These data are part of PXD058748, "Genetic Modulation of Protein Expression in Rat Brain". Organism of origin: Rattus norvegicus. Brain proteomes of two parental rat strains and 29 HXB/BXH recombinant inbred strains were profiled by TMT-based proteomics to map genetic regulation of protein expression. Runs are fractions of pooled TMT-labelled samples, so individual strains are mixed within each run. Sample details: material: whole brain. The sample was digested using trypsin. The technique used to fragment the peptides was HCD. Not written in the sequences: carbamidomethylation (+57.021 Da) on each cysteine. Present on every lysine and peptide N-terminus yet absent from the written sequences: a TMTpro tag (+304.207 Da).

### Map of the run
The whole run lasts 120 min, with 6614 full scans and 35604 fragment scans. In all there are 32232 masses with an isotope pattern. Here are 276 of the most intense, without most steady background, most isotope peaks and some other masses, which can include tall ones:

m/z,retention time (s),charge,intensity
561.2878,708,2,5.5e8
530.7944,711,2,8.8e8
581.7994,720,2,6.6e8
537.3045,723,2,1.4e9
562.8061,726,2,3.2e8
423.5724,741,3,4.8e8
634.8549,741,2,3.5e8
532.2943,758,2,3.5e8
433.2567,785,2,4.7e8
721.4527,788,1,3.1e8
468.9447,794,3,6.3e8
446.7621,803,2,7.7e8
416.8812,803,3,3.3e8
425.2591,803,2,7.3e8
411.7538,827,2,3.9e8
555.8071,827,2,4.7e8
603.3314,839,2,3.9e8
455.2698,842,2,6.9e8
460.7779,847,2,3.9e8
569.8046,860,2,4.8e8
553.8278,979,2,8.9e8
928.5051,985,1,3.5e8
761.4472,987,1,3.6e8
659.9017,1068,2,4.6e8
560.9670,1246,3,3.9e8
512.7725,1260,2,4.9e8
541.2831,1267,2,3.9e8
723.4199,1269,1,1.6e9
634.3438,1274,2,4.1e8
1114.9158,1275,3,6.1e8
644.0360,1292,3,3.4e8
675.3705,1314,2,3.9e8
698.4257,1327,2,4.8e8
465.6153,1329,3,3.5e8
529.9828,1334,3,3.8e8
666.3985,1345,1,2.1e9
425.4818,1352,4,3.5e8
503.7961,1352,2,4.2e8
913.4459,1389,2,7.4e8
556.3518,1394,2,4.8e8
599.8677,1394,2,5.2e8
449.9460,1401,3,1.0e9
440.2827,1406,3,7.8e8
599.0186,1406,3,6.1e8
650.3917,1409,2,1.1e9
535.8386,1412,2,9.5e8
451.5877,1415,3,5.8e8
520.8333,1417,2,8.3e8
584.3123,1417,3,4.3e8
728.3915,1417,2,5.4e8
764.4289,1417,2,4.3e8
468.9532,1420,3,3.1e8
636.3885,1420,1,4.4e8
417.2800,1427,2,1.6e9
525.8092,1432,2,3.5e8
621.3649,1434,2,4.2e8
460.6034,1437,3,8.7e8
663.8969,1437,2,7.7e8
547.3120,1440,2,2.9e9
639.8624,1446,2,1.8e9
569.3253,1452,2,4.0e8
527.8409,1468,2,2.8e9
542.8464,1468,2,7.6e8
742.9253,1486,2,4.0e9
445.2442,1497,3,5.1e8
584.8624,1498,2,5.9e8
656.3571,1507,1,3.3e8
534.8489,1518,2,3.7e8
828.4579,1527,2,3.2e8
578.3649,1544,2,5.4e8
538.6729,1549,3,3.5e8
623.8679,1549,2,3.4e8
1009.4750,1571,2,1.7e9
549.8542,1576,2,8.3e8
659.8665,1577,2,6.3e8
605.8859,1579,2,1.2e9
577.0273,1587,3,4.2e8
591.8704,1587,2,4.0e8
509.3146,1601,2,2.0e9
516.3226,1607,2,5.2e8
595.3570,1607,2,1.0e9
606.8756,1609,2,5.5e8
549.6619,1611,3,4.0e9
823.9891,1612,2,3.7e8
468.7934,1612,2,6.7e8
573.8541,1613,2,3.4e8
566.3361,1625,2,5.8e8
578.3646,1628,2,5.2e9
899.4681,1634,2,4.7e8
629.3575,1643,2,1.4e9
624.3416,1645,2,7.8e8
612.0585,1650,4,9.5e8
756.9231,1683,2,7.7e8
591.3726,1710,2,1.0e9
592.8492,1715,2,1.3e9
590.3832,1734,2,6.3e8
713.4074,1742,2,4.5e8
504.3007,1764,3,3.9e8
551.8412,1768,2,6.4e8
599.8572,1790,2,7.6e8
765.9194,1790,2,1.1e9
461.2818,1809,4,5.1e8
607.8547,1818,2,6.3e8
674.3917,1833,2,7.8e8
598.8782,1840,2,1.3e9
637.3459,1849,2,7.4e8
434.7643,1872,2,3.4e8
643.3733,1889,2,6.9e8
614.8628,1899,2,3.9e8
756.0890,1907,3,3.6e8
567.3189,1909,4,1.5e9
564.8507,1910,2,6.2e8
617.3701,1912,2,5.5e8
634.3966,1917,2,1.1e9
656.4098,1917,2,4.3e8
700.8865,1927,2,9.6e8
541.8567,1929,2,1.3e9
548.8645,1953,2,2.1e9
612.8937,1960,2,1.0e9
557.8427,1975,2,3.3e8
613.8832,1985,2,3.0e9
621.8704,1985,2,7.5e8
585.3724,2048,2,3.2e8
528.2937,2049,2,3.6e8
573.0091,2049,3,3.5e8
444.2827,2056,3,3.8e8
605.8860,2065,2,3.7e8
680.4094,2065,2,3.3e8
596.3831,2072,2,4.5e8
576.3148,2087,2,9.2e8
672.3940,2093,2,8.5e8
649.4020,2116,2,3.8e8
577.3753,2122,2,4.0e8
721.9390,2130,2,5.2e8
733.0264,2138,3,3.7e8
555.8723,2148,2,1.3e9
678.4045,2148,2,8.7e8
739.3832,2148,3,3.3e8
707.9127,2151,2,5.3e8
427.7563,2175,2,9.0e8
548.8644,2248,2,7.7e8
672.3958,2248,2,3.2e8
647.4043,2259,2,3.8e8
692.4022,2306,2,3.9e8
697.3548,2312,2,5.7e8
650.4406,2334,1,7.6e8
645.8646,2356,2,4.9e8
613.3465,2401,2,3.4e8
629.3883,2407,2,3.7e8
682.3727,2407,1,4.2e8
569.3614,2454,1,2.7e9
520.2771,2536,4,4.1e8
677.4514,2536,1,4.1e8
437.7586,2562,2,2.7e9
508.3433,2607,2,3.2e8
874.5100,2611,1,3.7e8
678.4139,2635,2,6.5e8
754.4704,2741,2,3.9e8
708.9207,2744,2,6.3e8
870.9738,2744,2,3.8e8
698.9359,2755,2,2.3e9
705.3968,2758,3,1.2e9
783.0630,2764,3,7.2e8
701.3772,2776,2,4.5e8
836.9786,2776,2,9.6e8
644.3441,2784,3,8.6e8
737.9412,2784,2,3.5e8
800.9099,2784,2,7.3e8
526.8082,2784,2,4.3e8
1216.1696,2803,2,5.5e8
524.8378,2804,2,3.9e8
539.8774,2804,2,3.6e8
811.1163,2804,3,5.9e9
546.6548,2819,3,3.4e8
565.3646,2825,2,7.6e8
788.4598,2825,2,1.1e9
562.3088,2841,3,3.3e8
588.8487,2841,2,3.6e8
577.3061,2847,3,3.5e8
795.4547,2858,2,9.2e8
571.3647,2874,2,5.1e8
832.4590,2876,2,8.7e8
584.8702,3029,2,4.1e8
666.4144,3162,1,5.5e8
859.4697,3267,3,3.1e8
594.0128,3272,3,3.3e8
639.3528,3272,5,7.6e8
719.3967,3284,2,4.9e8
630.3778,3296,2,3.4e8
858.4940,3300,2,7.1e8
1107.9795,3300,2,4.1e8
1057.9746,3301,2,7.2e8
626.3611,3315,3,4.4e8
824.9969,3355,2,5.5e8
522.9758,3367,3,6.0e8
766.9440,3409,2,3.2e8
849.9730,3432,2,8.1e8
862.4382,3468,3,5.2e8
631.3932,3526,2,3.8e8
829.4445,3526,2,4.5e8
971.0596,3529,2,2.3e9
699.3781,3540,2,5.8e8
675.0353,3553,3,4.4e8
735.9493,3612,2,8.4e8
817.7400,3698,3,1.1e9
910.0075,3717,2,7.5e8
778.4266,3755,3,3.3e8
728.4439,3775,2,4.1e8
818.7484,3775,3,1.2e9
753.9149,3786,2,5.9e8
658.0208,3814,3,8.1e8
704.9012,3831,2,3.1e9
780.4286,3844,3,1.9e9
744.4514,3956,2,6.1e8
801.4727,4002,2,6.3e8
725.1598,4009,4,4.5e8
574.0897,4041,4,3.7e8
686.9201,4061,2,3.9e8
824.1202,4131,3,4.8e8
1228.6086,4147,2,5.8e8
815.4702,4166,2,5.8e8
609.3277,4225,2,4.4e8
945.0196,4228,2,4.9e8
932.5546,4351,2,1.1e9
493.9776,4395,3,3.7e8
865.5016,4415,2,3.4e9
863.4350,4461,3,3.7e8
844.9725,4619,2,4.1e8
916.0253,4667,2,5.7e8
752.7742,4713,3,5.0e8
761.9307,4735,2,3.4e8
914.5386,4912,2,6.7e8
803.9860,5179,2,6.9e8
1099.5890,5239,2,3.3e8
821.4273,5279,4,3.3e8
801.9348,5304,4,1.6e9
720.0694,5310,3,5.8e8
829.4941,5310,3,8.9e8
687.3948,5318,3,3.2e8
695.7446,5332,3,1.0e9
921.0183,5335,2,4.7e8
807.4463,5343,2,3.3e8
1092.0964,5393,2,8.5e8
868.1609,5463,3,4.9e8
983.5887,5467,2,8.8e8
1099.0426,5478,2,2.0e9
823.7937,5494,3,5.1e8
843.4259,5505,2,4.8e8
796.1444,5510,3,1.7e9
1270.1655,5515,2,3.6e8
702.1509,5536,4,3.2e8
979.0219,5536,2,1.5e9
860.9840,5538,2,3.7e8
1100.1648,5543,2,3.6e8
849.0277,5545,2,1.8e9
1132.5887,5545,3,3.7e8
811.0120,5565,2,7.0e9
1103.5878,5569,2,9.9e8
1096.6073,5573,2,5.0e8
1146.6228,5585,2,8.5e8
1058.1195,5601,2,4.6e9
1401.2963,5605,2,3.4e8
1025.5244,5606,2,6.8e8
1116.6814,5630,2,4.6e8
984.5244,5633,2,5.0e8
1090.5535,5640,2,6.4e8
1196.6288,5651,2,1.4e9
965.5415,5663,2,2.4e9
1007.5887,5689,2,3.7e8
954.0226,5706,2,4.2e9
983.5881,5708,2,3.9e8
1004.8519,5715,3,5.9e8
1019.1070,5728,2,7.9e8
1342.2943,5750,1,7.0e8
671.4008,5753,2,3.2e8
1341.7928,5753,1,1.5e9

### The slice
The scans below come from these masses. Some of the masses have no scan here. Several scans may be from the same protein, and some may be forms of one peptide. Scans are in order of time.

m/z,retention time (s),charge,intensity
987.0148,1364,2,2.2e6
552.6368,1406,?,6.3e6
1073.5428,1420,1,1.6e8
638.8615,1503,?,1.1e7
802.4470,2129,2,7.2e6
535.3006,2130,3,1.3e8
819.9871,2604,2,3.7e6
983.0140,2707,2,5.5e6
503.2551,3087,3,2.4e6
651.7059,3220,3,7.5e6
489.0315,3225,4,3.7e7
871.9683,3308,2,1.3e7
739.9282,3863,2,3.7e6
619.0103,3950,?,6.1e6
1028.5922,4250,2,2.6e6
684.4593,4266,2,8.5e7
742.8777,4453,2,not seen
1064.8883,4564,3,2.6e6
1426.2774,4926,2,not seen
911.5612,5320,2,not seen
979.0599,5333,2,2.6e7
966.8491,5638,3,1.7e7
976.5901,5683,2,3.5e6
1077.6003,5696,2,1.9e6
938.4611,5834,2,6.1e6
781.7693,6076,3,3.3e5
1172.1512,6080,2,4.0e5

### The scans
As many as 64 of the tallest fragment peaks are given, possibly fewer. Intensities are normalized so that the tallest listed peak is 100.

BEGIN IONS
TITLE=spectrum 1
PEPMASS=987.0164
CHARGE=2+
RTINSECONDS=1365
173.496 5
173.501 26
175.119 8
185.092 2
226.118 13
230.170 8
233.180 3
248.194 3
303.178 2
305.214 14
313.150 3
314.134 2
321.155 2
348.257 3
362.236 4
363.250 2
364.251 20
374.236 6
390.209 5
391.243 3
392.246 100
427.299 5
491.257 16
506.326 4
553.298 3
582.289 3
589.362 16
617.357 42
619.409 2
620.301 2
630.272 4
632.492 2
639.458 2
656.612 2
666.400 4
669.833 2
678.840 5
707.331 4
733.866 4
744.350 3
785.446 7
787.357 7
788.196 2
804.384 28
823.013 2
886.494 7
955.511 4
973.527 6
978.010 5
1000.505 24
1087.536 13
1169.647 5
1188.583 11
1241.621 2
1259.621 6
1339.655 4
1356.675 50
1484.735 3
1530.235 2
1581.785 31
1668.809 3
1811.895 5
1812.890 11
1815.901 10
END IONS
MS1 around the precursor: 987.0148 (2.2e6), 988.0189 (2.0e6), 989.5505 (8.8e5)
Annotation: {"y1": 175.119, "y2": 303.178, "y3": 390.209, "y4": 491.257, "y5": 620.301, "y6": 707.331, "y7": 804.384, "y9": 1000.505, "y10": 1087.536, "y11": 1188.583, "y12": 1259.621, "y13": 1356.675, "y13²⁺": 678.840, "y14": 1484.735, "y15": 1581.785, "b1": 392.246, "b3": 617.357, "b5": 785.446, "b6": 886.494, "b7": 973.527, "b9": 1169.647, "y7-NH3": 787.357, "y12-H2O": 1241.621, "y13-NH3": 1339.655, "y13-H2O²⁺": 669.833, "y14-H2O²⁺": 733.866, "b7-H2O": 955.511, "a1": 364.251, "a3": 589.362, "precursor-H2O²⁺": 978.010, "internal SP": 185.092, "internal PQ": 226.118, "internal PSE": 314.134, "internal PATSPV": 553.298, "internal PQPATS": 582.289, "internal PSETSQ": 630.272, "cleaved tag": 305.214}
Possible identities:
#1 SPQPATSPVPSETSQR (firm)
Source protein: Myosin XVIIIa (Myo18a, A0A8I6AAE3)

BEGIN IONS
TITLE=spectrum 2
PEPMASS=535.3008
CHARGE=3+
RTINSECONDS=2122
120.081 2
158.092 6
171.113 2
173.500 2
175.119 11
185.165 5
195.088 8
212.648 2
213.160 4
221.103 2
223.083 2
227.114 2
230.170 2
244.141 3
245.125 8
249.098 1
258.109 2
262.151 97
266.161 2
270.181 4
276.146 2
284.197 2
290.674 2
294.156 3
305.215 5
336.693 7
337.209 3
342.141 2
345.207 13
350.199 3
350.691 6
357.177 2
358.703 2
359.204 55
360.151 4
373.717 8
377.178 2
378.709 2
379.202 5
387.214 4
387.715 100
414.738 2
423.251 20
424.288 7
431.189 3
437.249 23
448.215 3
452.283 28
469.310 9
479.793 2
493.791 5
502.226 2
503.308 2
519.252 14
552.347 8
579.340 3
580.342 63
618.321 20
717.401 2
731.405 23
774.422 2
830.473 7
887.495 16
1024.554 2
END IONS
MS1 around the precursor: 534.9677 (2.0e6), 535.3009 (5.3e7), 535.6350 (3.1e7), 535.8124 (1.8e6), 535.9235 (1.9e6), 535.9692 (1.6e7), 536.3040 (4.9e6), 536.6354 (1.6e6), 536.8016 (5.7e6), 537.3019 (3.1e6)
Annotation: {"y1": 175.119, "y2": 262.151, "y3": 377.178, "y4": 448.215, "y5": 519.252, "y6": 618.321, "y7": 731.405, "y8": 830.473, "y9": 887.495, "y10": 1024.554, "b1": 452.283, "b2": 580.342, "b3": 717.401, "b3²⁺": 359.204, "b4": 774.422, "b4²⁺": 387.715, "b5²⁺": 437.249, "b6²⁺": 493.791, "y1-NH3": 158.092, "y2-H2O": 244.141, "y2-NH3": 245.125, "y3-NH3": 360.151, "y4-NH3": 431.189, "y5-NH3": 502.226, "b3-H2O²⁺": 350.199, "b3-NH3²⁺": 350.691, "b4-H2O²⁺": 378.709, "b4-NH3²⁺": 379.202, "a1": 424.288, "a2": 552.347, "internal VA": 171.113, "internal VI-CO": 185.165, "internal HG": 195.088, "internal VI": 213.160, "internal AAD": 258.109, "internal GVI": 270.181, "internal IVA": 284.197, "internal HGV": 294.156, "internal VAAD": 357.177, "imm(F)": 120.081, "cleaved tag": 305.215}
Possible identities:
#1 FQHGVIVAADSR (firm)
Source protein: Proteasome subunit beta type-5 (Psmb5, P28075)

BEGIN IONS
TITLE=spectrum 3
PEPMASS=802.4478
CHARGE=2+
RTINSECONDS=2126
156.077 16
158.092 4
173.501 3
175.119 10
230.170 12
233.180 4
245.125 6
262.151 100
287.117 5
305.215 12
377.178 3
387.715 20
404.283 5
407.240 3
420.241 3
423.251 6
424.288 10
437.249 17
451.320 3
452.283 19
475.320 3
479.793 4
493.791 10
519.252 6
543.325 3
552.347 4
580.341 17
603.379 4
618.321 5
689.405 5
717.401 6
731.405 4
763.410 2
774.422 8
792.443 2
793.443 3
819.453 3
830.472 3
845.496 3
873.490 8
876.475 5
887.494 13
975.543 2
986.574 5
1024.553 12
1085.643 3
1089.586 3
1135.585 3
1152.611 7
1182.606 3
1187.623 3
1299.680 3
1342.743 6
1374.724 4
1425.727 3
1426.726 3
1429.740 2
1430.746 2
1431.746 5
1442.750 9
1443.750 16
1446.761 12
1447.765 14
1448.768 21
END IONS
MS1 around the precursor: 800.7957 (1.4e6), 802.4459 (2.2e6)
The same neutral mass as scan 2, at another charge and at about the same time. Shared peaks include that scan's y2, y3, y5, y6, y7, y8, y9 and y10.
Annotation: {"y1": 175.119, "y2": 262.151, "y3": 377.178, "y5": 519.252, "y6": 618.321, "y7": 731.405, "y8": 830.472, "y9": 887.494, "y10": 1024.553, "y11": 1152.611, "b1": 452.283, "b2": 580.341, "b3": 717.401, "b4": 774.422, "b5": 873.490, "b6": 986.574, "b6²⁺": 493.791, "b7": 1085.643, "b7²⁺": 543.325, "b10": 1342.743, "y1-NH3": 158.092, "y2-NH3": 245.125, "y11-NH3": 1135.585, "a1": 424.288, "a2": 552.347, "a3": 689.405, "a5": 845.496, "precursor-H2O²⁺": 793.443, "internal HGVI": 407.240, "cleaved tag": 305.215}
Possible identities:
#1 FQHGVIVAADSR (firm)
Source protein: Proteasome subunit beta type-5 (Psmb5, P28075)

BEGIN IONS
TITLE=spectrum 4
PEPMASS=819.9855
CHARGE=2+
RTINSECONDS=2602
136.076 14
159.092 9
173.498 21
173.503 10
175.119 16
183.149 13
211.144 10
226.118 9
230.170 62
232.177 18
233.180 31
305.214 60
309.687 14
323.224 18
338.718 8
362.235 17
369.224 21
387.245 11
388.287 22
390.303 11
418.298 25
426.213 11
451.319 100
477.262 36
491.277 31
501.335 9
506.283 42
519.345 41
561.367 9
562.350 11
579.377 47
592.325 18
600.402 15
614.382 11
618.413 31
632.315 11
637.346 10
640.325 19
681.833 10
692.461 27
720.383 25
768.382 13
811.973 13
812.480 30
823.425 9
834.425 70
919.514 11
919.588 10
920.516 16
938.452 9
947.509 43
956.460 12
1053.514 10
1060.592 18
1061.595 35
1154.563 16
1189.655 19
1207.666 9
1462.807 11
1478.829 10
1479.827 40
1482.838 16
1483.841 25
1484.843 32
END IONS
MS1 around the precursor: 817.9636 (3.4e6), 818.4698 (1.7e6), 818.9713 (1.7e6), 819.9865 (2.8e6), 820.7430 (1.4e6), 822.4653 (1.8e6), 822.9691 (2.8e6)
Annotation: {"y1": 451.319, "y2": 579.377, "y3": 692.461, "y5": 919.588, "b1": 362.235, "b2": 491.277, "b3": 592.325, "b4": 720.383, "b5": 834.425, "b6": 947.509, "b7": 1060.592, "y2-H2O": 561.367, "y2-NH3": 562.350, "a6": 919.514, "cleaved tag": 305.214}
Possible identities:
#1 GETQNILQK (firm)
Source protein: Plasma kallikrein (Klkb1, P14272)

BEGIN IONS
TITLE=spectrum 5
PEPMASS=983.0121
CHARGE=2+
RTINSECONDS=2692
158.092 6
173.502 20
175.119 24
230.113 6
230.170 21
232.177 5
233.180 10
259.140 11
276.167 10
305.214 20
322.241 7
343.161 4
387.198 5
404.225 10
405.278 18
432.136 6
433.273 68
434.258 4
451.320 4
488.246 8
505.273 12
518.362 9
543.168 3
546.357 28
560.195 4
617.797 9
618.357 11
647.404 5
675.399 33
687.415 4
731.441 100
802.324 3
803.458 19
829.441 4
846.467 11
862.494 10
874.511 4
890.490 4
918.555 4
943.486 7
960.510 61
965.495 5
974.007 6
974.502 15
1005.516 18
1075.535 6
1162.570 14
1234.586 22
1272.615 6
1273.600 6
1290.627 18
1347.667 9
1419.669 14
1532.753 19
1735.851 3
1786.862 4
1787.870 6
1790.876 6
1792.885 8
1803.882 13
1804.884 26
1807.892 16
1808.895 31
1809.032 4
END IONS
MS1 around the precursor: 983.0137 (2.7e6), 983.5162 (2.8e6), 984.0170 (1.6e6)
Annotation: {"y1": 175.119, "y2": 276.167, "y3": 404.225, "y4": 505.273, "y5": 618.357, "y6": 731.441, "y7": 846.467, "y8": 960.510, "y9": 1075.535, "y10": 1162.570, "y11": 1290.627, "y12": 1419.669, "y13": 1532.753, "b1": 433.273, "b2": 546.357, "b3": 675.399, "b4": 803.458, "b5": 890.490, "b6": 1005.516, "b8": 1234.586, "b9": 1347.667, "y1-NH3": 158.092, "y2-NH3": 259.140, "y3-NH3": 387.198, "y4-NH3": 488.246, "y7-NH3": 829.441, "y8-NH3": 943.486, "y11-H2O": 1272.615, "y11-NH3": 1273.600, "a1": 405.278, "a2": 518.362, "a3": 647.404, "a5": 862.494, "precursor-H2O²⁺": 974.007, "precursor-NH3²⁺": 974.502, "internal TQ": 230.113, "internal NDL": 343.161, "internal SDND": 432.136, "cleaved tag": 305.214}
Possible identities:
#1 QLEQSDNDLLTQTR (firm)
Source protein: RUN and FYVE domain containing 2 (Rufy2, A0A8I5ZTG8)

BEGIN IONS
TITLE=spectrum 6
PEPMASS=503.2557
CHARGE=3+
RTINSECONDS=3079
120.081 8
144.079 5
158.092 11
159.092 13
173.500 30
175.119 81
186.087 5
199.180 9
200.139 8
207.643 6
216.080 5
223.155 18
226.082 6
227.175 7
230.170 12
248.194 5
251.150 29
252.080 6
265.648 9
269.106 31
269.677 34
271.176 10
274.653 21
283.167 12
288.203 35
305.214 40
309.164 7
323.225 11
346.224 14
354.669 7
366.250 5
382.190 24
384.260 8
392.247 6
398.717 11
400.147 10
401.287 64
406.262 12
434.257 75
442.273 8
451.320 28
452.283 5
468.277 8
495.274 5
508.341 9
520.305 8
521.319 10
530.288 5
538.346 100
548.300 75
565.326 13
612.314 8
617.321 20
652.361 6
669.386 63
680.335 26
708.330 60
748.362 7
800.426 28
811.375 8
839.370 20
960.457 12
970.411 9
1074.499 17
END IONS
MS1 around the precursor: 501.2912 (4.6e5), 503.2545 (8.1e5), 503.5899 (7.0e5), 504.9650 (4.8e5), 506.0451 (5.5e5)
Annotation: {"y1": 175.119, "y2": 288.203, "y3": 401.287, "y4": 538.346, "y4²⁺": 269.677, "y5": 669.386, "y6": 800.426, "y7": 960.457, "y8": 1074.499, "b1": 434.257, "b2": 548.300, "b3": 708.330, "b4": 839.370, "b5": 970.411, "y1-NH3": 158.092, "y2-NH3": 271.176, "y3-NH3": 384.260, "y4-NH3": 521.319, "y5-NH3": 652.361, "b2-H2O": 530.288, "a1": 406.262, "a2": 520.305, "a3": 680.335, "a4": 811.375, "internal LL-CO": 199.180, "internal HL-CO": 223.155, "internal LL": 227.175, "internal HL": 251.150, "internal MH": 269.106, "internal MHL": 382.190, "internal MMH": 400.147, "internal MHLL": 495.274, "cleaved tag": 305.214}
Possible identities:
#1 ENCMMHLLR (firm)
Source protein: Active breakpoint cluster region-related protein (Abr, A0A0G2JTR4)

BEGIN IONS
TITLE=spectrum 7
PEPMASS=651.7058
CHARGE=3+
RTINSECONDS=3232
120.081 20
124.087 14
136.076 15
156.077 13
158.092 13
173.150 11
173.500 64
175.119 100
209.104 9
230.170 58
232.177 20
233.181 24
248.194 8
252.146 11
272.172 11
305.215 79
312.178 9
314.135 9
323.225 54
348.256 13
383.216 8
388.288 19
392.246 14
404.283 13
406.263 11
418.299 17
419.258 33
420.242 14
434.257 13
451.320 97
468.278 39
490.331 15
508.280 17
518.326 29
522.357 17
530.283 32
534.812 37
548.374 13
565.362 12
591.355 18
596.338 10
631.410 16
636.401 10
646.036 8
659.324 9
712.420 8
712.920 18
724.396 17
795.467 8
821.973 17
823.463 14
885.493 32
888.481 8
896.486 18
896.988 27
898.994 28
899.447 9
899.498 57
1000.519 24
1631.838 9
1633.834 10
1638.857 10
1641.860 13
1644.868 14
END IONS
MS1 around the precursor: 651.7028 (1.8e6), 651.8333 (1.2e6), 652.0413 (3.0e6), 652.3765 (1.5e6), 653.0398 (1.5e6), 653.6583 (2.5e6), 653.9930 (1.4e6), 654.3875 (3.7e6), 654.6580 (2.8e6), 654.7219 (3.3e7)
Annotation: {"y1": 175.119, "y2": 312.178, "y3": 383.216, "y4": 530.283, "y5": 659.324, "y7": 885.493, "y8": 1000.519, "b1": 406.263, "b4²⁺": 534.812, "b5²⁺": 591.355, "b7²⁺": 712.420, "y1-NH3": 158.092, "precursor-NH3³⁺": 646.036, "imm(F)": 120.081, "cleaved tag": 305.215}
Possible identities:
#1 TKDDIIEFAHR (firm)
Source protein: Protein disulfide-isomerase TMX3 (Tmx3, M0R402)

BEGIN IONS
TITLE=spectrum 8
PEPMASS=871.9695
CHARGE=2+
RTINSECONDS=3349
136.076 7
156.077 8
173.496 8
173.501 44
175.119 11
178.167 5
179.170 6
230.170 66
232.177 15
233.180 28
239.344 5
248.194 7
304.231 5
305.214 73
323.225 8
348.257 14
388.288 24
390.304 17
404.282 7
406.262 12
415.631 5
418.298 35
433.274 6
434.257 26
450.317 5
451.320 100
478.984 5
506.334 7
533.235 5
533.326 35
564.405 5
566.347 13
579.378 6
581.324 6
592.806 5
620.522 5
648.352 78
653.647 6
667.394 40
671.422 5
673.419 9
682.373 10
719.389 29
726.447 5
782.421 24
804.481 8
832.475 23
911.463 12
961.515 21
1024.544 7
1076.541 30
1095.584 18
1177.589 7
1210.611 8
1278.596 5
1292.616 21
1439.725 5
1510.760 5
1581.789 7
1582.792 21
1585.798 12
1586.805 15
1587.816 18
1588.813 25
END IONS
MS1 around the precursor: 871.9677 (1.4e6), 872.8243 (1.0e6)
Annotation: {"y1": 451.320, "y2": 566.347, "y3": 667.394, "y4": 782.421, "y5": 911.463, "y6": 1024.544, "y7": 1095.584, "y8": 1210.611, "b1": 418.298, "b2": 533.326, "b3": 648.352, "b4": 719.389, "b5": 832.475, "b6": 961.515, "b7": 1076.541, "b8": 1177.589, "b9": 1292.616, "a1": 390.304, "a5": 804.481, "cleaved tag": 305.214}
Possible identities:
#1 LDDALEDTDK (firm)
Source protein: Cd99 protein (Cd99, B4F7A5)

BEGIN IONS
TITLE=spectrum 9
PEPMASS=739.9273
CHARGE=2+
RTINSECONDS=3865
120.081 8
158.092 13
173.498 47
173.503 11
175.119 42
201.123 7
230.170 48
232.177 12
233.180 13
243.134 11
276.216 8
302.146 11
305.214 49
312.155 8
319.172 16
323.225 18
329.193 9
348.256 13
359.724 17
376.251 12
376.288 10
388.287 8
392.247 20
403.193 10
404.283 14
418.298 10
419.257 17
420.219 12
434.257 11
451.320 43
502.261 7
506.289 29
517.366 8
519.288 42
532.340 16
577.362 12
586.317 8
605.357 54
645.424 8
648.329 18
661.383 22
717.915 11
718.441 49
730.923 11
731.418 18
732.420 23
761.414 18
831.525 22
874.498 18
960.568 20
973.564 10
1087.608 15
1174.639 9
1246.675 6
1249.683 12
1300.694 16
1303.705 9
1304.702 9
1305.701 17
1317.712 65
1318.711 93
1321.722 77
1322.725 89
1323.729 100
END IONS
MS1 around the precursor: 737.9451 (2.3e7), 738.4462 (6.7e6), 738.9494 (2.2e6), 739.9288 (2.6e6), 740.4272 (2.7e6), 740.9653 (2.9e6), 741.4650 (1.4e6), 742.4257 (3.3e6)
Annotation: {"y1": 175.119, "y3": 319.172, "y4": 420.219, "y5": 519.288, "y6": 648.329, "y7": 761.414, "y8": 874.498, "y9": 973.564, "y10": 1087.608, "b1": 392.247, "b2": 506.289, "b3": 605.357, "b4": 718.441, "b5": 831.525, "b6": 960.568, "y1-NH3": 158.092, "y3-NH3": 302.146, "y4-NH3": 403.193, "y5-NH3": 502.261, "a3": 577.362, "precursor-H2O²⁺": 730.923, "precursor-NH3²⁺": 731.418, "cleaved tag": 305.214}
Possible identities:
#1 SNVILEVTSGR (firm)
Source protein: RCG37077, isoform CRA_b (Mtrf1, A6HTZ0)

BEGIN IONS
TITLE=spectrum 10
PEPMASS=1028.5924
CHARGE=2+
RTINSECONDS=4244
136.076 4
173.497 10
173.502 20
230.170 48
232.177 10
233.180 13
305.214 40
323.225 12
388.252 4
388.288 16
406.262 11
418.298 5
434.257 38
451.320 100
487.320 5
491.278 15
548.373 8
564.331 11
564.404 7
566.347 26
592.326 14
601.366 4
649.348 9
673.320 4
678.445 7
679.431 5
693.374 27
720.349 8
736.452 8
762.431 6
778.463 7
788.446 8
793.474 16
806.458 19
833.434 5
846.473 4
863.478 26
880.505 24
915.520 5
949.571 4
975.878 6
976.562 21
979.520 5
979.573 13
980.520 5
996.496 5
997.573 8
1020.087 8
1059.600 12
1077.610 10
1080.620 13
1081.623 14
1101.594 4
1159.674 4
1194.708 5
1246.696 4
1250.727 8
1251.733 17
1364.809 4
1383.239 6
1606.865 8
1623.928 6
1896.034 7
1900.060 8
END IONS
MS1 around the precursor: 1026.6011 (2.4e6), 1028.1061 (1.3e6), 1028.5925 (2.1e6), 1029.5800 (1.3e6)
Annotation: {"y1": 451.320, "y2": 566.347, "y3": 679.431, "y4": 736.452, "y5": 793.474, "y6": 880.505, "y7": 979.573, "y8": 1080.620, "y10": 1250.727, "b1": 434.257, "b2": 491.278, "b3": 592.326, "b4": 693.374, "b5": 806.458, "b6": 863.478, "b7": 976.562, "b8": 1077.610, "b5-H2O": 788.446, "b8-H2O": 1059.600, "a1": 406.262, "a3": 564.331, "a5": 778.463, "precursor-NH3²⁺": 1020.087, "cleaved tag": 305.214, "y8 M+1": 1081.623}
Possible identities:
#1 EGTTLGLTVSGGIDK (firm)
Source protein: Glutamate receptor-interacting protein 1 (Grip1, P97879)

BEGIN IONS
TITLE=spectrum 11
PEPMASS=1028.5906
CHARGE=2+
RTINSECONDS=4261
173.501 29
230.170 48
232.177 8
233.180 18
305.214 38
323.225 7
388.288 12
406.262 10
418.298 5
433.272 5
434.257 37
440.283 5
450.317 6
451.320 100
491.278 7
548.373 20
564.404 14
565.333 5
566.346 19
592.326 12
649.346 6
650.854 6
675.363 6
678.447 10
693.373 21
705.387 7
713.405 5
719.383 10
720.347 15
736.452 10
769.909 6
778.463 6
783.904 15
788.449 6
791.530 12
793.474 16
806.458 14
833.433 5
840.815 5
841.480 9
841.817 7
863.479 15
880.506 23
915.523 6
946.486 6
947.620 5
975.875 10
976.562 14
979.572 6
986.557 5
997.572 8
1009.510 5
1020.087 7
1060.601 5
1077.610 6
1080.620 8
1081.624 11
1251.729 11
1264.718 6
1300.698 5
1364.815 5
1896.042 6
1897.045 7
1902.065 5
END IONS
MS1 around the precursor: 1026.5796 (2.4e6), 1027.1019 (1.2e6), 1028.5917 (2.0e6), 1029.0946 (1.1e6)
Same precursor as scan 10 and at about the same time. Shared peaks include scan 10's b8, y1, y2, y4, y5, y6, y7 and y8.
Annotation: {"y1": 451.320, "y2": 566.346, "y4": 736.452, "y5": 793.474, "y6": 880.506, "y7": 979.572, "y8": 1080.620, "b1": 434.257, "b2": 491.278, "b3": 592.326, "b4": 693.373, "b5": 806.458, "b6": 863.479, "b7": 976.562, "b8": 1077.610, "b4-H2O": 675.363, "b5-H2O": 788.449, "a1": 406.262, "a5": 778.463, "precursor-NH3²⁺": 1020.087, "cleaved tag": 305.214}
Possible identities:
#1 EGTTLGLTVSGGIDK (firm)
Source protein: Glutamate receptor-interacting protein 1 (Grip1, P97879)

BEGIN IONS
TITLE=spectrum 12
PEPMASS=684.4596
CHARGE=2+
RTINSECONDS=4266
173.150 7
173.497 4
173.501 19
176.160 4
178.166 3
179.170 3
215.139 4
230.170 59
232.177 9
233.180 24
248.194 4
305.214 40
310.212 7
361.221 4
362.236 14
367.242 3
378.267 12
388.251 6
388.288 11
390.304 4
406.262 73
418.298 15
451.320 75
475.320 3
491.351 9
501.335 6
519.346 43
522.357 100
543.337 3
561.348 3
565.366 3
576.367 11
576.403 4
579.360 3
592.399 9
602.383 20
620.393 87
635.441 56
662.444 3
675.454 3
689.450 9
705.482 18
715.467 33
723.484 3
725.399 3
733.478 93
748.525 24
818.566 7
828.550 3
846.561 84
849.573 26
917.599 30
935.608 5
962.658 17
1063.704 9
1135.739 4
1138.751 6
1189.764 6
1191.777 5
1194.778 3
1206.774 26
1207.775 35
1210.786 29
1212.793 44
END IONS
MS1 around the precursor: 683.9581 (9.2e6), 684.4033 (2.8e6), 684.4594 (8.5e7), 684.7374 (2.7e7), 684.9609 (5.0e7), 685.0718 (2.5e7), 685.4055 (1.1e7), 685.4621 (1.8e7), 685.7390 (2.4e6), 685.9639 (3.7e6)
Annotation: {"y1": 451.320, "y2": 522.357, "y3": 635.441, "y4": 748.525, "y5": 849.573, "y6": 962.658, "b1": 406.262, "b2": 519.346, "b3": 620.393, "b4": 733.478, "b5": 846.561, "b6": 917.599, "b2-H2O": 501.335, "b3-H2O": 602.383, "b4-H2O": 715.467, "b5-H2O": 828.550, "a1": 378.267, "a2": 491.351, "a3": 592.399, "a4": 705.482, "a5": 818.566, "precursor-H2O²⁺": 675.454, "internal LT": 215.139, "cleaved tag": 305.214}
Possible identities:
#1 TLTLIAK (firm)
Source protein: Disabled homolog 2-interacting protein (Dab2ip, Q6P730) (or a close relative)

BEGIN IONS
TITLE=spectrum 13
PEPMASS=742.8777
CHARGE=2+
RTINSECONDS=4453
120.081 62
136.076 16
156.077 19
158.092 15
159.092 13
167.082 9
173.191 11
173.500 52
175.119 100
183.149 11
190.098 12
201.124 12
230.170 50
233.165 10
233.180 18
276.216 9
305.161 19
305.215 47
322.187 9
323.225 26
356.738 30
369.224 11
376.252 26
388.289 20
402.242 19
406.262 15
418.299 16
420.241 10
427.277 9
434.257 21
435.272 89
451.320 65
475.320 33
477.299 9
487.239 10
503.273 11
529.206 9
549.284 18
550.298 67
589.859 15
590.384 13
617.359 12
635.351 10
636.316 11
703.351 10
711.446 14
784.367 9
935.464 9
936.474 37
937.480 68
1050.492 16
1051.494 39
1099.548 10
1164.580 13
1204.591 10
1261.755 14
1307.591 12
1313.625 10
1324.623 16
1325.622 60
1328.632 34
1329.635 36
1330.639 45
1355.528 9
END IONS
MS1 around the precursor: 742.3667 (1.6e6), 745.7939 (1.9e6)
Annotation: {"y1": 175.119, "y2": 322.187, "y3": 435.272, "y4": 550.298, "y8": 936.474, "b1": 434.257, "b2": 549.284, "b3": 636.316, "b6": 935.464, "b7": 1050.492, "y1-NH3": 158.092, "y2-NH3": 305.161, "a1": 406.262, "imm(F)": 120.081, "cleaved tag": 305.215}
Possible identities:
#1 EDSLADDLFR (firm)
Source protein: Nibrin (Nbn, Q9JIL9)

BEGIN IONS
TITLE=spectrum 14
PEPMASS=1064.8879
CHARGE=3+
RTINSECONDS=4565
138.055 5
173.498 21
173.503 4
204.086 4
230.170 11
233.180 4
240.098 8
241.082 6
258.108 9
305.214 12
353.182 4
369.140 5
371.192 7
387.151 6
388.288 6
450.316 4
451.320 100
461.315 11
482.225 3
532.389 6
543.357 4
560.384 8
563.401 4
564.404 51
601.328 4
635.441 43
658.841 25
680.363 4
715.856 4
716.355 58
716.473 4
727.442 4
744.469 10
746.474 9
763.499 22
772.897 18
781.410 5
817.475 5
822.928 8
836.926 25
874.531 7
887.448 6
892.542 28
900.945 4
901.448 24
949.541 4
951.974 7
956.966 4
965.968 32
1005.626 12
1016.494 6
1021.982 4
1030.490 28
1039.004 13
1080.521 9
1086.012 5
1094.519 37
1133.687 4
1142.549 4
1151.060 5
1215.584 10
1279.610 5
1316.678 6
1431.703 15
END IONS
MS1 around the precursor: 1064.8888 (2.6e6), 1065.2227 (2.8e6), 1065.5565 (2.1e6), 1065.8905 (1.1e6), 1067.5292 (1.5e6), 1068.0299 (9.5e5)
Annotation: {"y1": 451.320, "y2": 564.404, "y3": 635.441, "y4": 763.499, "y5": 892.542, "y6": 1005.626, "y7": 1133.687, "b1": 461.315, "b2": 560.384, "b4": 744.469, "b9²⁺": 601.328, "b10": 1316.678, "b10²⁺": 658.841, "b11": 1431.703, "b11²⁺": 716.355, "b12²⁺": 772.897, "b13²⁺": 836.926, "b14²⁺": 901.448, "b15²⁺": 965.968, "b16²⁺": 1030.490, "b17²⁺": 1094.519, "b18²⁺": 1151.060, "b19²⁺": 1215.584, "b20²⁺": 1279.610, "y4-NH3": 746.474, "y5-H2O": 874.531, "b2-NH3": 543.357, "b4-NH3": 727.442, "b15-H2O²⁺": 956.966, "b16-NH3²⁺": 1021.982, "b17-NH3²⁺": 1086.012, "b18-NH3²⁺": 1142.549, "a2": 532.389, "a4": 716.473, "internal QE-H2O": 240.098, "internal QE": 258.108, "internal LQE-H2O": 353.182, "internal QEE-H2O": 369.140, "internal LQE": 371.192, "internal QEE": 387.151, "cleaved tag": 305.214}
Possible identities:
#1 RVPSPGSSEDDLQEEEQLEQAIK (firm)
Source protein: Secretogranin-2 (Scg2, P10362)

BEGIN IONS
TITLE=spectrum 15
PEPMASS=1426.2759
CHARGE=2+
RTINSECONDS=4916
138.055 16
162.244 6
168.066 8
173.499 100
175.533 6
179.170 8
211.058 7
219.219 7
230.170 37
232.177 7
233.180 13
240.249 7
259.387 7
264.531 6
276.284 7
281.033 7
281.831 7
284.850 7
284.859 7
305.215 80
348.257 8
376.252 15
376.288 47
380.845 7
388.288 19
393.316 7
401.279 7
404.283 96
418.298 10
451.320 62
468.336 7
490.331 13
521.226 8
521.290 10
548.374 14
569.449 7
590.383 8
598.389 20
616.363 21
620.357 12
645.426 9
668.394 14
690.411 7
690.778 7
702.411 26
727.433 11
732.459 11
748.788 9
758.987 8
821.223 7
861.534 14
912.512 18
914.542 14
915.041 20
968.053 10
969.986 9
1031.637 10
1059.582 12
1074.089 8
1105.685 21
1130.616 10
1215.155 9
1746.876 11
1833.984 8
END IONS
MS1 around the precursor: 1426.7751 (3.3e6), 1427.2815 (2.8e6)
Annotation: {"y1": 451.320, "y2": 598.389, "y3": 727.433, "y5": 912.512, "y6": 1059.582, "y7": 1130.616, "y12": 1746.876, "b1": 404.283, "b3": 616.363, "b5": 1105.685, "a1": 376.288, "internal PDGK": 702.411, "cleaved tag": 305.215}
Possible identities:
#1 VPDGKPENEFAFNAEFK (firm)
Source protein: inorganic diphosphatase (Ppa1, Q499R7)

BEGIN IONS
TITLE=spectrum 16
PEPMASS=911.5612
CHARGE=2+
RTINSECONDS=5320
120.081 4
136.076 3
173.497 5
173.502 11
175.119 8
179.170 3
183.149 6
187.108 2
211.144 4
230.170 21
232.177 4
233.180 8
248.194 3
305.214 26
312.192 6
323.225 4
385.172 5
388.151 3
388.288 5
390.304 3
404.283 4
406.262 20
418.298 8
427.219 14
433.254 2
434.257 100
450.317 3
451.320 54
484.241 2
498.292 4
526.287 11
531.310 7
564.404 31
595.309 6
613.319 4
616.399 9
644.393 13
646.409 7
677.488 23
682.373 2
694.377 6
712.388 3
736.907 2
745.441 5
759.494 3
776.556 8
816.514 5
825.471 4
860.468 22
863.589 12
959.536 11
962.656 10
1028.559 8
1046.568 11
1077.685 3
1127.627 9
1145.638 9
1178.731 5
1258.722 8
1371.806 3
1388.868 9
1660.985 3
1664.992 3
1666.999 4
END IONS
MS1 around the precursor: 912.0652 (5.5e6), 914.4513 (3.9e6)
Annotation: {"y1": 451.320, "y2": 564.404, "y3": 677.488, "y4": 776.556, "y5": 863.589, "y6": 962.656, "y7": 1077.685, "y8": 1178.731, "y9²⁺": 646.409, "y10": 1388.868, "b1": 434.257, "b2": 531.310, "b3": 644.393, "b4": 745.441, "b5": 860.468, "b6": 959.536, "b7": 1046.568, "b8": 1145.638, "b9": 1258.722, "b10": 1371.806, "b7-H2O": 1028.559, "b8-H2O": 1127.627, "a1": 406.262, "a3": 616.399, "internal PI-CO": 183.149, "internal VS": 187.108, "internal PI": 211.144, "internal PIT": 312.192, "internal PITD": 427.219, "internal PITDV": 526.287, "internal PITDVS": 613.319, "cleaved tag": 305.214}
Possible identities:
#1 EPITDVSVIIK (firm)
Source protein: DENN domain containing 4A (Dennd4a, D4A518)

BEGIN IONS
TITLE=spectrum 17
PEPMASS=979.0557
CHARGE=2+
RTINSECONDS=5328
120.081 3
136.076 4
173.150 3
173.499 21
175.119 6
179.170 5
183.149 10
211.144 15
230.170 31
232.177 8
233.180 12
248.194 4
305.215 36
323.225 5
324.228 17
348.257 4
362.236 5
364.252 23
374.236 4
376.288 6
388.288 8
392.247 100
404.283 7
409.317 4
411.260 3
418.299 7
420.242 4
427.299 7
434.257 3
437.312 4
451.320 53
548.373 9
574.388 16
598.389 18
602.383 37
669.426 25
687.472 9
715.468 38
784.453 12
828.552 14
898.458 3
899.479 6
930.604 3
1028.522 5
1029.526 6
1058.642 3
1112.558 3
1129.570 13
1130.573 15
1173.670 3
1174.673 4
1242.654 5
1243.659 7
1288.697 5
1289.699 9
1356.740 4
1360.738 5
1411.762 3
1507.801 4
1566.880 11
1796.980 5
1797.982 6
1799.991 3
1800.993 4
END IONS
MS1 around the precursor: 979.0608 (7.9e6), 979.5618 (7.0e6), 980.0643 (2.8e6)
Annotation: {"y1": 451.320, "y2": 598.389, "y3": 669.426, "y4": 784.453, "y5": 899.479, "y6": 1028.522, "y7": 1129.570, "y8": 1242.654, "b1": 392.247, "b3": 602.383, "b4": 715.468, "b5": 828.552, "b7": 1058.642, "b8": 1173.670, "b9": 1288.697, "a1": 364.252, "a3": 574.388, "a4": 687.472, "internal PL-CO": 183.149, "internal PL": 211.144, "internal PLL": 324.228, "internal PLLI": 437.312, "imm(F)": 120.081, "cleaved tag": 305.215, "y6 M+1": 1029.526, "y7 M+1": 1130.573, "b8 M+1": 1174.673}
Possible identities:
#1 SPLLITEDDAFK (firm)
Source protein: Switching B-cell complex subunit SWAP70 (Swap70, D3ZRE7)

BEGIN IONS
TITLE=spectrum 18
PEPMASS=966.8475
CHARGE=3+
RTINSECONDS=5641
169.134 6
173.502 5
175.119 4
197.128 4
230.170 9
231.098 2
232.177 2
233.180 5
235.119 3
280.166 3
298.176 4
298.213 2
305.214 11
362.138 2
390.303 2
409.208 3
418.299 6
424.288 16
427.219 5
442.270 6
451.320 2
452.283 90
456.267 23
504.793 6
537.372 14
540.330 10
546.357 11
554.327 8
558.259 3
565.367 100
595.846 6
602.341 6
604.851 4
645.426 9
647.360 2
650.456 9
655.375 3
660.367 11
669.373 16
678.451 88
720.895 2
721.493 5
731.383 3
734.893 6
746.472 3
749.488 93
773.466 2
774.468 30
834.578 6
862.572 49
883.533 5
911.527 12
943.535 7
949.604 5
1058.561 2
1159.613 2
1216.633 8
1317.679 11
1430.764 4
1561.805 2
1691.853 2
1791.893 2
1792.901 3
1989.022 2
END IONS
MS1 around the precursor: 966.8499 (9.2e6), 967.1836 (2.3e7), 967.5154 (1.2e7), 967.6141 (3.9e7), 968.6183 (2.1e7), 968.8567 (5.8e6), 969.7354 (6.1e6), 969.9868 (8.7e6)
Annotation: {"y1": 175.119, "y4": 602.341, "y5": 731.383, "y7": 943.535, "y8": 1058.561, "y9": 1159.613, "y10": 1216.633, "y11": 1317.679, "y12": 1430.764, "y13": 1561.805, "y15": 1791.893, "b1": 418.299, "b2": 546.357, "b3": 645.426, "b4": 774.468, "b5": 911.527, "b5²⁺": 456.267, "b6²⁺": 504.793, "b7²⁺": 554.327, "b8²⁺": 604.851, "b9²⁺": 669.373, "b10²⁺": 734.893, "b8-H2O²⁺": 595.846, "b9-H2O²⁺": 660.367, "a1": 390.303, "a4": 746.472, "a5": 883.533, "internal PVT-H2O": 280.166, "internal PVT": 298.176, "internal TEM": 362.138, "internal PVTE": 427.219, "internal PVTEM": 558.259, "cleaved tag": 305.214, "y15 M+1": 1792.901}
Possible identities:
#1 LQVEHPVTEMITGTDLVEWQLR (firm)
Source protein: Methylcrotonoyl-CoA carboxylase subunit alpha, mitochondrial (Mccc1, Q5I0C3)

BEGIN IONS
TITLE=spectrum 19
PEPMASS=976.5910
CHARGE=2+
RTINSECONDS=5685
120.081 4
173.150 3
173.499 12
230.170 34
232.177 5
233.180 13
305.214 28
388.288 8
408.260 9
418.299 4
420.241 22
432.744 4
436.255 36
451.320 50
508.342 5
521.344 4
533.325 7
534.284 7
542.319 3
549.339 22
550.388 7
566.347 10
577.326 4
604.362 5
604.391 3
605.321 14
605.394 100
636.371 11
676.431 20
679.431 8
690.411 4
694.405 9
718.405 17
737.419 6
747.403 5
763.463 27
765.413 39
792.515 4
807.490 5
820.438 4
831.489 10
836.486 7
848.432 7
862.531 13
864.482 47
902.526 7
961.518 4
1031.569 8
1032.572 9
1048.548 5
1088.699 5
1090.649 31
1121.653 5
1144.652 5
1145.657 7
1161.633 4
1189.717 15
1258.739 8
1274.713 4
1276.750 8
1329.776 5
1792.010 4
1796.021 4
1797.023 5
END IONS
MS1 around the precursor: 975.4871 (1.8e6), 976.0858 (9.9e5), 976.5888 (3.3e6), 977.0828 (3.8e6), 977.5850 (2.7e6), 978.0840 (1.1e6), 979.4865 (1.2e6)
Annotation: {"y1": 451.320, "y2": 508.342, "y3": 605.394, "y4": 676.431, "y5": 763.463, "y6": 862.531, "y8": 1088.699, "b1": 436.255, "b2": 549.339, "b3": 636.371, "b4": 765.413, "b5": 864.482, "b7": 1090.649, "b8": 1189.717, "b9": 1276.750, "b4-H2O": 747.403, "b9-H2O": 1258.739, "b10-H2O": 1329.776, "a1": 408.260, "a2": 521.344, "a4": 737.419, "a5": 836.486, "cleaved tag": 305.214}
Possible identities:
#1 MLSEVLLVSAPGK (firm)
Source protein: Mevalonate kinase (Mvk, P17256)

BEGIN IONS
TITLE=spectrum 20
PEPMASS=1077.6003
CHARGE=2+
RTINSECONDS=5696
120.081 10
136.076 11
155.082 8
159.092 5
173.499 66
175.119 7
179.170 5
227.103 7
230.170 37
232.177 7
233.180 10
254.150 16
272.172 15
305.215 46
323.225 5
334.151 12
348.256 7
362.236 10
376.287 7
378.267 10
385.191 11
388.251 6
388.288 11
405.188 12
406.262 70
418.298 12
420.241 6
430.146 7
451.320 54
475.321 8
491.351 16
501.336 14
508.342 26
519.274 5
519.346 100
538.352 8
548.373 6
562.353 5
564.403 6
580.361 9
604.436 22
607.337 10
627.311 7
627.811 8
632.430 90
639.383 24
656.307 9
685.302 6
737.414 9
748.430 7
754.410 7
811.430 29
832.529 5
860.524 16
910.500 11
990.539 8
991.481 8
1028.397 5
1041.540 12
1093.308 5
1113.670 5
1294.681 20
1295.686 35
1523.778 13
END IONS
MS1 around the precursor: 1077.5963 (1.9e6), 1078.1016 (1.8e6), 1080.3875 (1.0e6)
Annotation: {"y1": 451.320, "y2": 508.342, "y3": 639.383, "y4": 754.410, "y5": 811.430, "y6": 910.500, "y7": 1041.540, "y10": 1294.681, "b1": 406.262, "b2": 519.346, "b3": 632.430, "b5": 860.524, "b8": 1113.670, "b2-H2O": 501.336, "a1": 378.267, "a2": 491.351, "a3": 604.436, "a5": 832.529, "internal PG": 155.082, "internal PGV": 254.150, "internal MPGV": 385.191, "cleaved tag": 305.215}
Possible identities:
#1 TLLPMPGVMVGDMGK (firm)
Source protein: Acyl-coenzyme A oxidase (Acox3, A0A8I6AGJ0)

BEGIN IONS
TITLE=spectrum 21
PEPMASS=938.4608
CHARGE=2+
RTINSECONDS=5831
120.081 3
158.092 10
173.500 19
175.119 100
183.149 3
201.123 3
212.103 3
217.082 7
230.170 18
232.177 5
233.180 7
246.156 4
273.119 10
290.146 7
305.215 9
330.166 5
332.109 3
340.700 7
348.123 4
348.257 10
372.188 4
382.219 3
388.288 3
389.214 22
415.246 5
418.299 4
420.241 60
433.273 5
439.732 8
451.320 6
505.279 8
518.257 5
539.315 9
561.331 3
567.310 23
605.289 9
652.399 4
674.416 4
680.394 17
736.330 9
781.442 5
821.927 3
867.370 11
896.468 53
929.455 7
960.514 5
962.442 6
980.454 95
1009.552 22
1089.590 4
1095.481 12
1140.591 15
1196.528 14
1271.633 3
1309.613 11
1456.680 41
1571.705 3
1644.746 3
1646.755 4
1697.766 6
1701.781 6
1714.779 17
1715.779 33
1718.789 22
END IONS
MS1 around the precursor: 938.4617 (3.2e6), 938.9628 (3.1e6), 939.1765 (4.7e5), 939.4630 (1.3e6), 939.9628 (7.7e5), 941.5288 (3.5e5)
Annotation: {"y1": 175.119, "y2": 290.146, "y3": 389.214, "y4": 518.257, "y5": 605.289, "y6": 736.330, "y7": 867.370, "y8": 980.454, "y9": 1095.481, "y10": 1196.528, "y11": 1309.613, "y12": 1456.680, "b1": 420.241, "b2": 567.310, "b3": 680.394, "b4": 781.442, "b5": 896.468, "b6": 1009.552, "b7": 1140.591, "b8": 1271.633, "y1-NH3": 158.092, "y2-NH3": 273.119, "y3-NH3": 372.188, "y8-H2O": 962.442, "a2": 539.315, "a3": 652.399, "precursor-H2O²⁺": 929.455, "internal TD": 217.082, "internal LTD": 330.166, "internal MSE": 348.123, "imm(F)": 120.081, "cleaved tag": 305.215}
Possible identities:
#1 DFLTDLMMSEVDR (firm)
Source protein: Disabled homolog 2-interacting protein (Dab2ip, Q6P730)

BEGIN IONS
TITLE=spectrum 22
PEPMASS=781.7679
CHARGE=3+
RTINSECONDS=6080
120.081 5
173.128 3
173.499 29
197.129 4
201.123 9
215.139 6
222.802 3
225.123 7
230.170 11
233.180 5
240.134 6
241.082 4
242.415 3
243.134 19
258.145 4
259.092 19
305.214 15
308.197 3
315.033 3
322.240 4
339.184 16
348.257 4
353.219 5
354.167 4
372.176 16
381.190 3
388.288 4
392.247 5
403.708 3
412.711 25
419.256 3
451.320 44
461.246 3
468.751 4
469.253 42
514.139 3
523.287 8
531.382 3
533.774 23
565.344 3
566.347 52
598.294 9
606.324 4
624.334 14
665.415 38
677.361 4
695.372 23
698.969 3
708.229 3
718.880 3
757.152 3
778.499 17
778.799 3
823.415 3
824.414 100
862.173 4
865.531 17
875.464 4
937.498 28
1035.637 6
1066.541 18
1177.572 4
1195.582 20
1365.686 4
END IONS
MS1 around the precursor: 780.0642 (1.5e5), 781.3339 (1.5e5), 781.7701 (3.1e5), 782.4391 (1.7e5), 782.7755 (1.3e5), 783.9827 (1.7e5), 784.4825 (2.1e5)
Annotation: {"y1": 451.320, "y2": 566.347, "y3": 665.415, "y4": 778.499, "y5": 865.531, "y7": 1035.637, "b1": 392.247, "b2": 523.287, "b3": 624.334, "b4": 695.372, "b5": 824.414, "b6": 937.498, "b7": 1066.541, "b8": 1195.582, "b10": 1365.686, "b3-H2O": 606.324, "b4-H2O": 677.361, "b8-H2O": 1177.572, "internal LS-CO": 173.128, "internal LS": 201.123, "internal EL-CO": 215.139, "internal EL-H2O": 225.123, "internal GLS-H2O": 240.134, "internal EE-H2O": 241.082, "internal EL": 243.134, "internal GLS": 258.145, "internal EE": 259.092, "internal ELE-H2O": 354.167, "internal ELE": 372.176, "cleaved tag": 305.214}
Possible identities:
#1 SMTAELEELGLSLVDK (firm)
Source protein: SH3 and multiple ankyrin repeat domains protein 2 (Shank2, Q9QX74)

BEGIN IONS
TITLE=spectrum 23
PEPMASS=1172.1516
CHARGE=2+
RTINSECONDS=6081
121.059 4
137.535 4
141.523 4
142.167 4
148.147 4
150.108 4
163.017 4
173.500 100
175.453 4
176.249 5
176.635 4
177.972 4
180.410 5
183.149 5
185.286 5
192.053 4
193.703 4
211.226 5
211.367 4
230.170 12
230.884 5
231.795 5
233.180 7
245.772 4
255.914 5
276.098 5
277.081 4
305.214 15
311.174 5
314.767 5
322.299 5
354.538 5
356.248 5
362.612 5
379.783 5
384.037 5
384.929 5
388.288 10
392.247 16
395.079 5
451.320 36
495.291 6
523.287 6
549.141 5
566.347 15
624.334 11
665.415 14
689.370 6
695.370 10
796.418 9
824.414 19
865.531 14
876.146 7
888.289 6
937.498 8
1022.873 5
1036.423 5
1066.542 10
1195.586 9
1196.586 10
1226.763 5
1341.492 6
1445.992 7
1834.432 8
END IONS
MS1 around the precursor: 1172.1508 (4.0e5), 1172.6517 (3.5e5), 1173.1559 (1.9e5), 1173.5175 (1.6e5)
The same neutral mass as scan 22, at another charge and at about the same time. The peaks in common include that scan's b5, b6, b7, b8, y1, y2, y3 and y5.
Annotation: {"y1": 451.320, "y2": 566.347, "y3": 665.415, "y5": 865.531, "b1": 392.247, "b2": 523.287, "b3": 624.334, "b4": 695.370, "b5": 824.414, "b6": 937.498, "b7": 1066.542, "b8": 1195.586, "a2": 495.291, "a5": 796.418, "cleaved tag": 305.214, "b8 M+1": 1196.586}
Possible identities:
#1 SMTAELEELGLSLVDK (firm)
Source protein: SH3 and multiple ankyrin repeat domains protein 2 (Shank2, Q9QX74)

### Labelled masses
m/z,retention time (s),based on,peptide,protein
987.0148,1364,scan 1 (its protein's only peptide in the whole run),SPQPATSPVPSETSQR,Myo18a (rests on one peptide)
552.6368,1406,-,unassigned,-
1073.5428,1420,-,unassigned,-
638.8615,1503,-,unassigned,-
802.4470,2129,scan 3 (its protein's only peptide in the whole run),FQHGVIVAADSR,Psmb5 (rests on one peptide)
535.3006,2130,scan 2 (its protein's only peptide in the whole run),FQHGVIVAADSR,Psmb5 (rests on one peptide)
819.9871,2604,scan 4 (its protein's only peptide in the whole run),GETQNILQK,Klkb1 (rests on one peptide)
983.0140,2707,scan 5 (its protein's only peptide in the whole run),QLEQSDNDLLTQTR,Rufy2 (rests on one peptide)
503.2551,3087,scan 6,ENCMMHLLR,Abr
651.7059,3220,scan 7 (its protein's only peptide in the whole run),TKDDIIEFAHR,Tmx3 (rests on one peptide)
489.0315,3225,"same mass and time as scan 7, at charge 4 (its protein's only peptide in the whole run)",TKDDIIEFAHR,Tmx3 (rests on one peptide)
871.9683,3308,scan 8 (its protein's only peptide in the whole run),LDDALEDTDK,Cd99 (rests on one peptide)
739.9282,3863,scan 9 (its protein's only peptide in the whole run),SNVILEVTSGR,Mtrf1 (rests on one peptide)
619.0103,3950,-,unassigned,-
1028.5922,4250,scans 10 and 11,EGTTLGLTVSGGIDK,Grip1
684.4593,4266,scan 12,TLTLIAK,Dab2ip (or a close relative)
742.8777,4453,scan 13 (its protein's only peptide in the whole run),EDSLADDLFR,Nbn (rests on one peptide)
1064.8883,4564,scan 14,RVPSPGSSEDDLQEEEQLEQAIK,Scg2
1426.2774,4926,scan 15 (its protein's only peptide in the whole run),VPDGKPENEFAFNAEFK,Ppa1 (rests on one peptide)
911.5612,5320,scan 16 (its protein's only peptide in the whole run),EPITDVSVIIK,Dennd4a (rests on one peptide)
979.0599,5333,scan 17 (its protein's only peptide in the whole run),SPLLITEDDAFK,Swap70 (rests on one peptide)
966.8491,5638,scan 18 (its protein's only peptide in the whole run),LQVEHPVTEMITGTDLVEWQLR,Mccc1 (rests on one peptide)
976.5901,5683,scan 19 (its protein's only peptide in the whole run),MLSEVLLVSAPGK,Mvk (rests on one peptide)
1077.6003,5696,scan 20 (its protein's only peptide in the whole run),TLLPMPGVMVGDMGK,Acox3 (rests on one peptide)
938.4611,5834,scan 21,DFLTDLMMSEVDR,Dab2ip
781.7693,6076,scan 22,SMTAELEELGLSLVDK,Shank2
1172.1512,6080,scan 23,SMTAELEELGLSLVDK,Shank2

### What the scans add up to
- Scans 12 and 21: 2 peptides of Disabled homolog 2-interacting protein (Dab2ip, Q6P730). These scans cover residues 198-210 and 357-363 of its 996 residues. 1 of the peptides could also come from a close relative.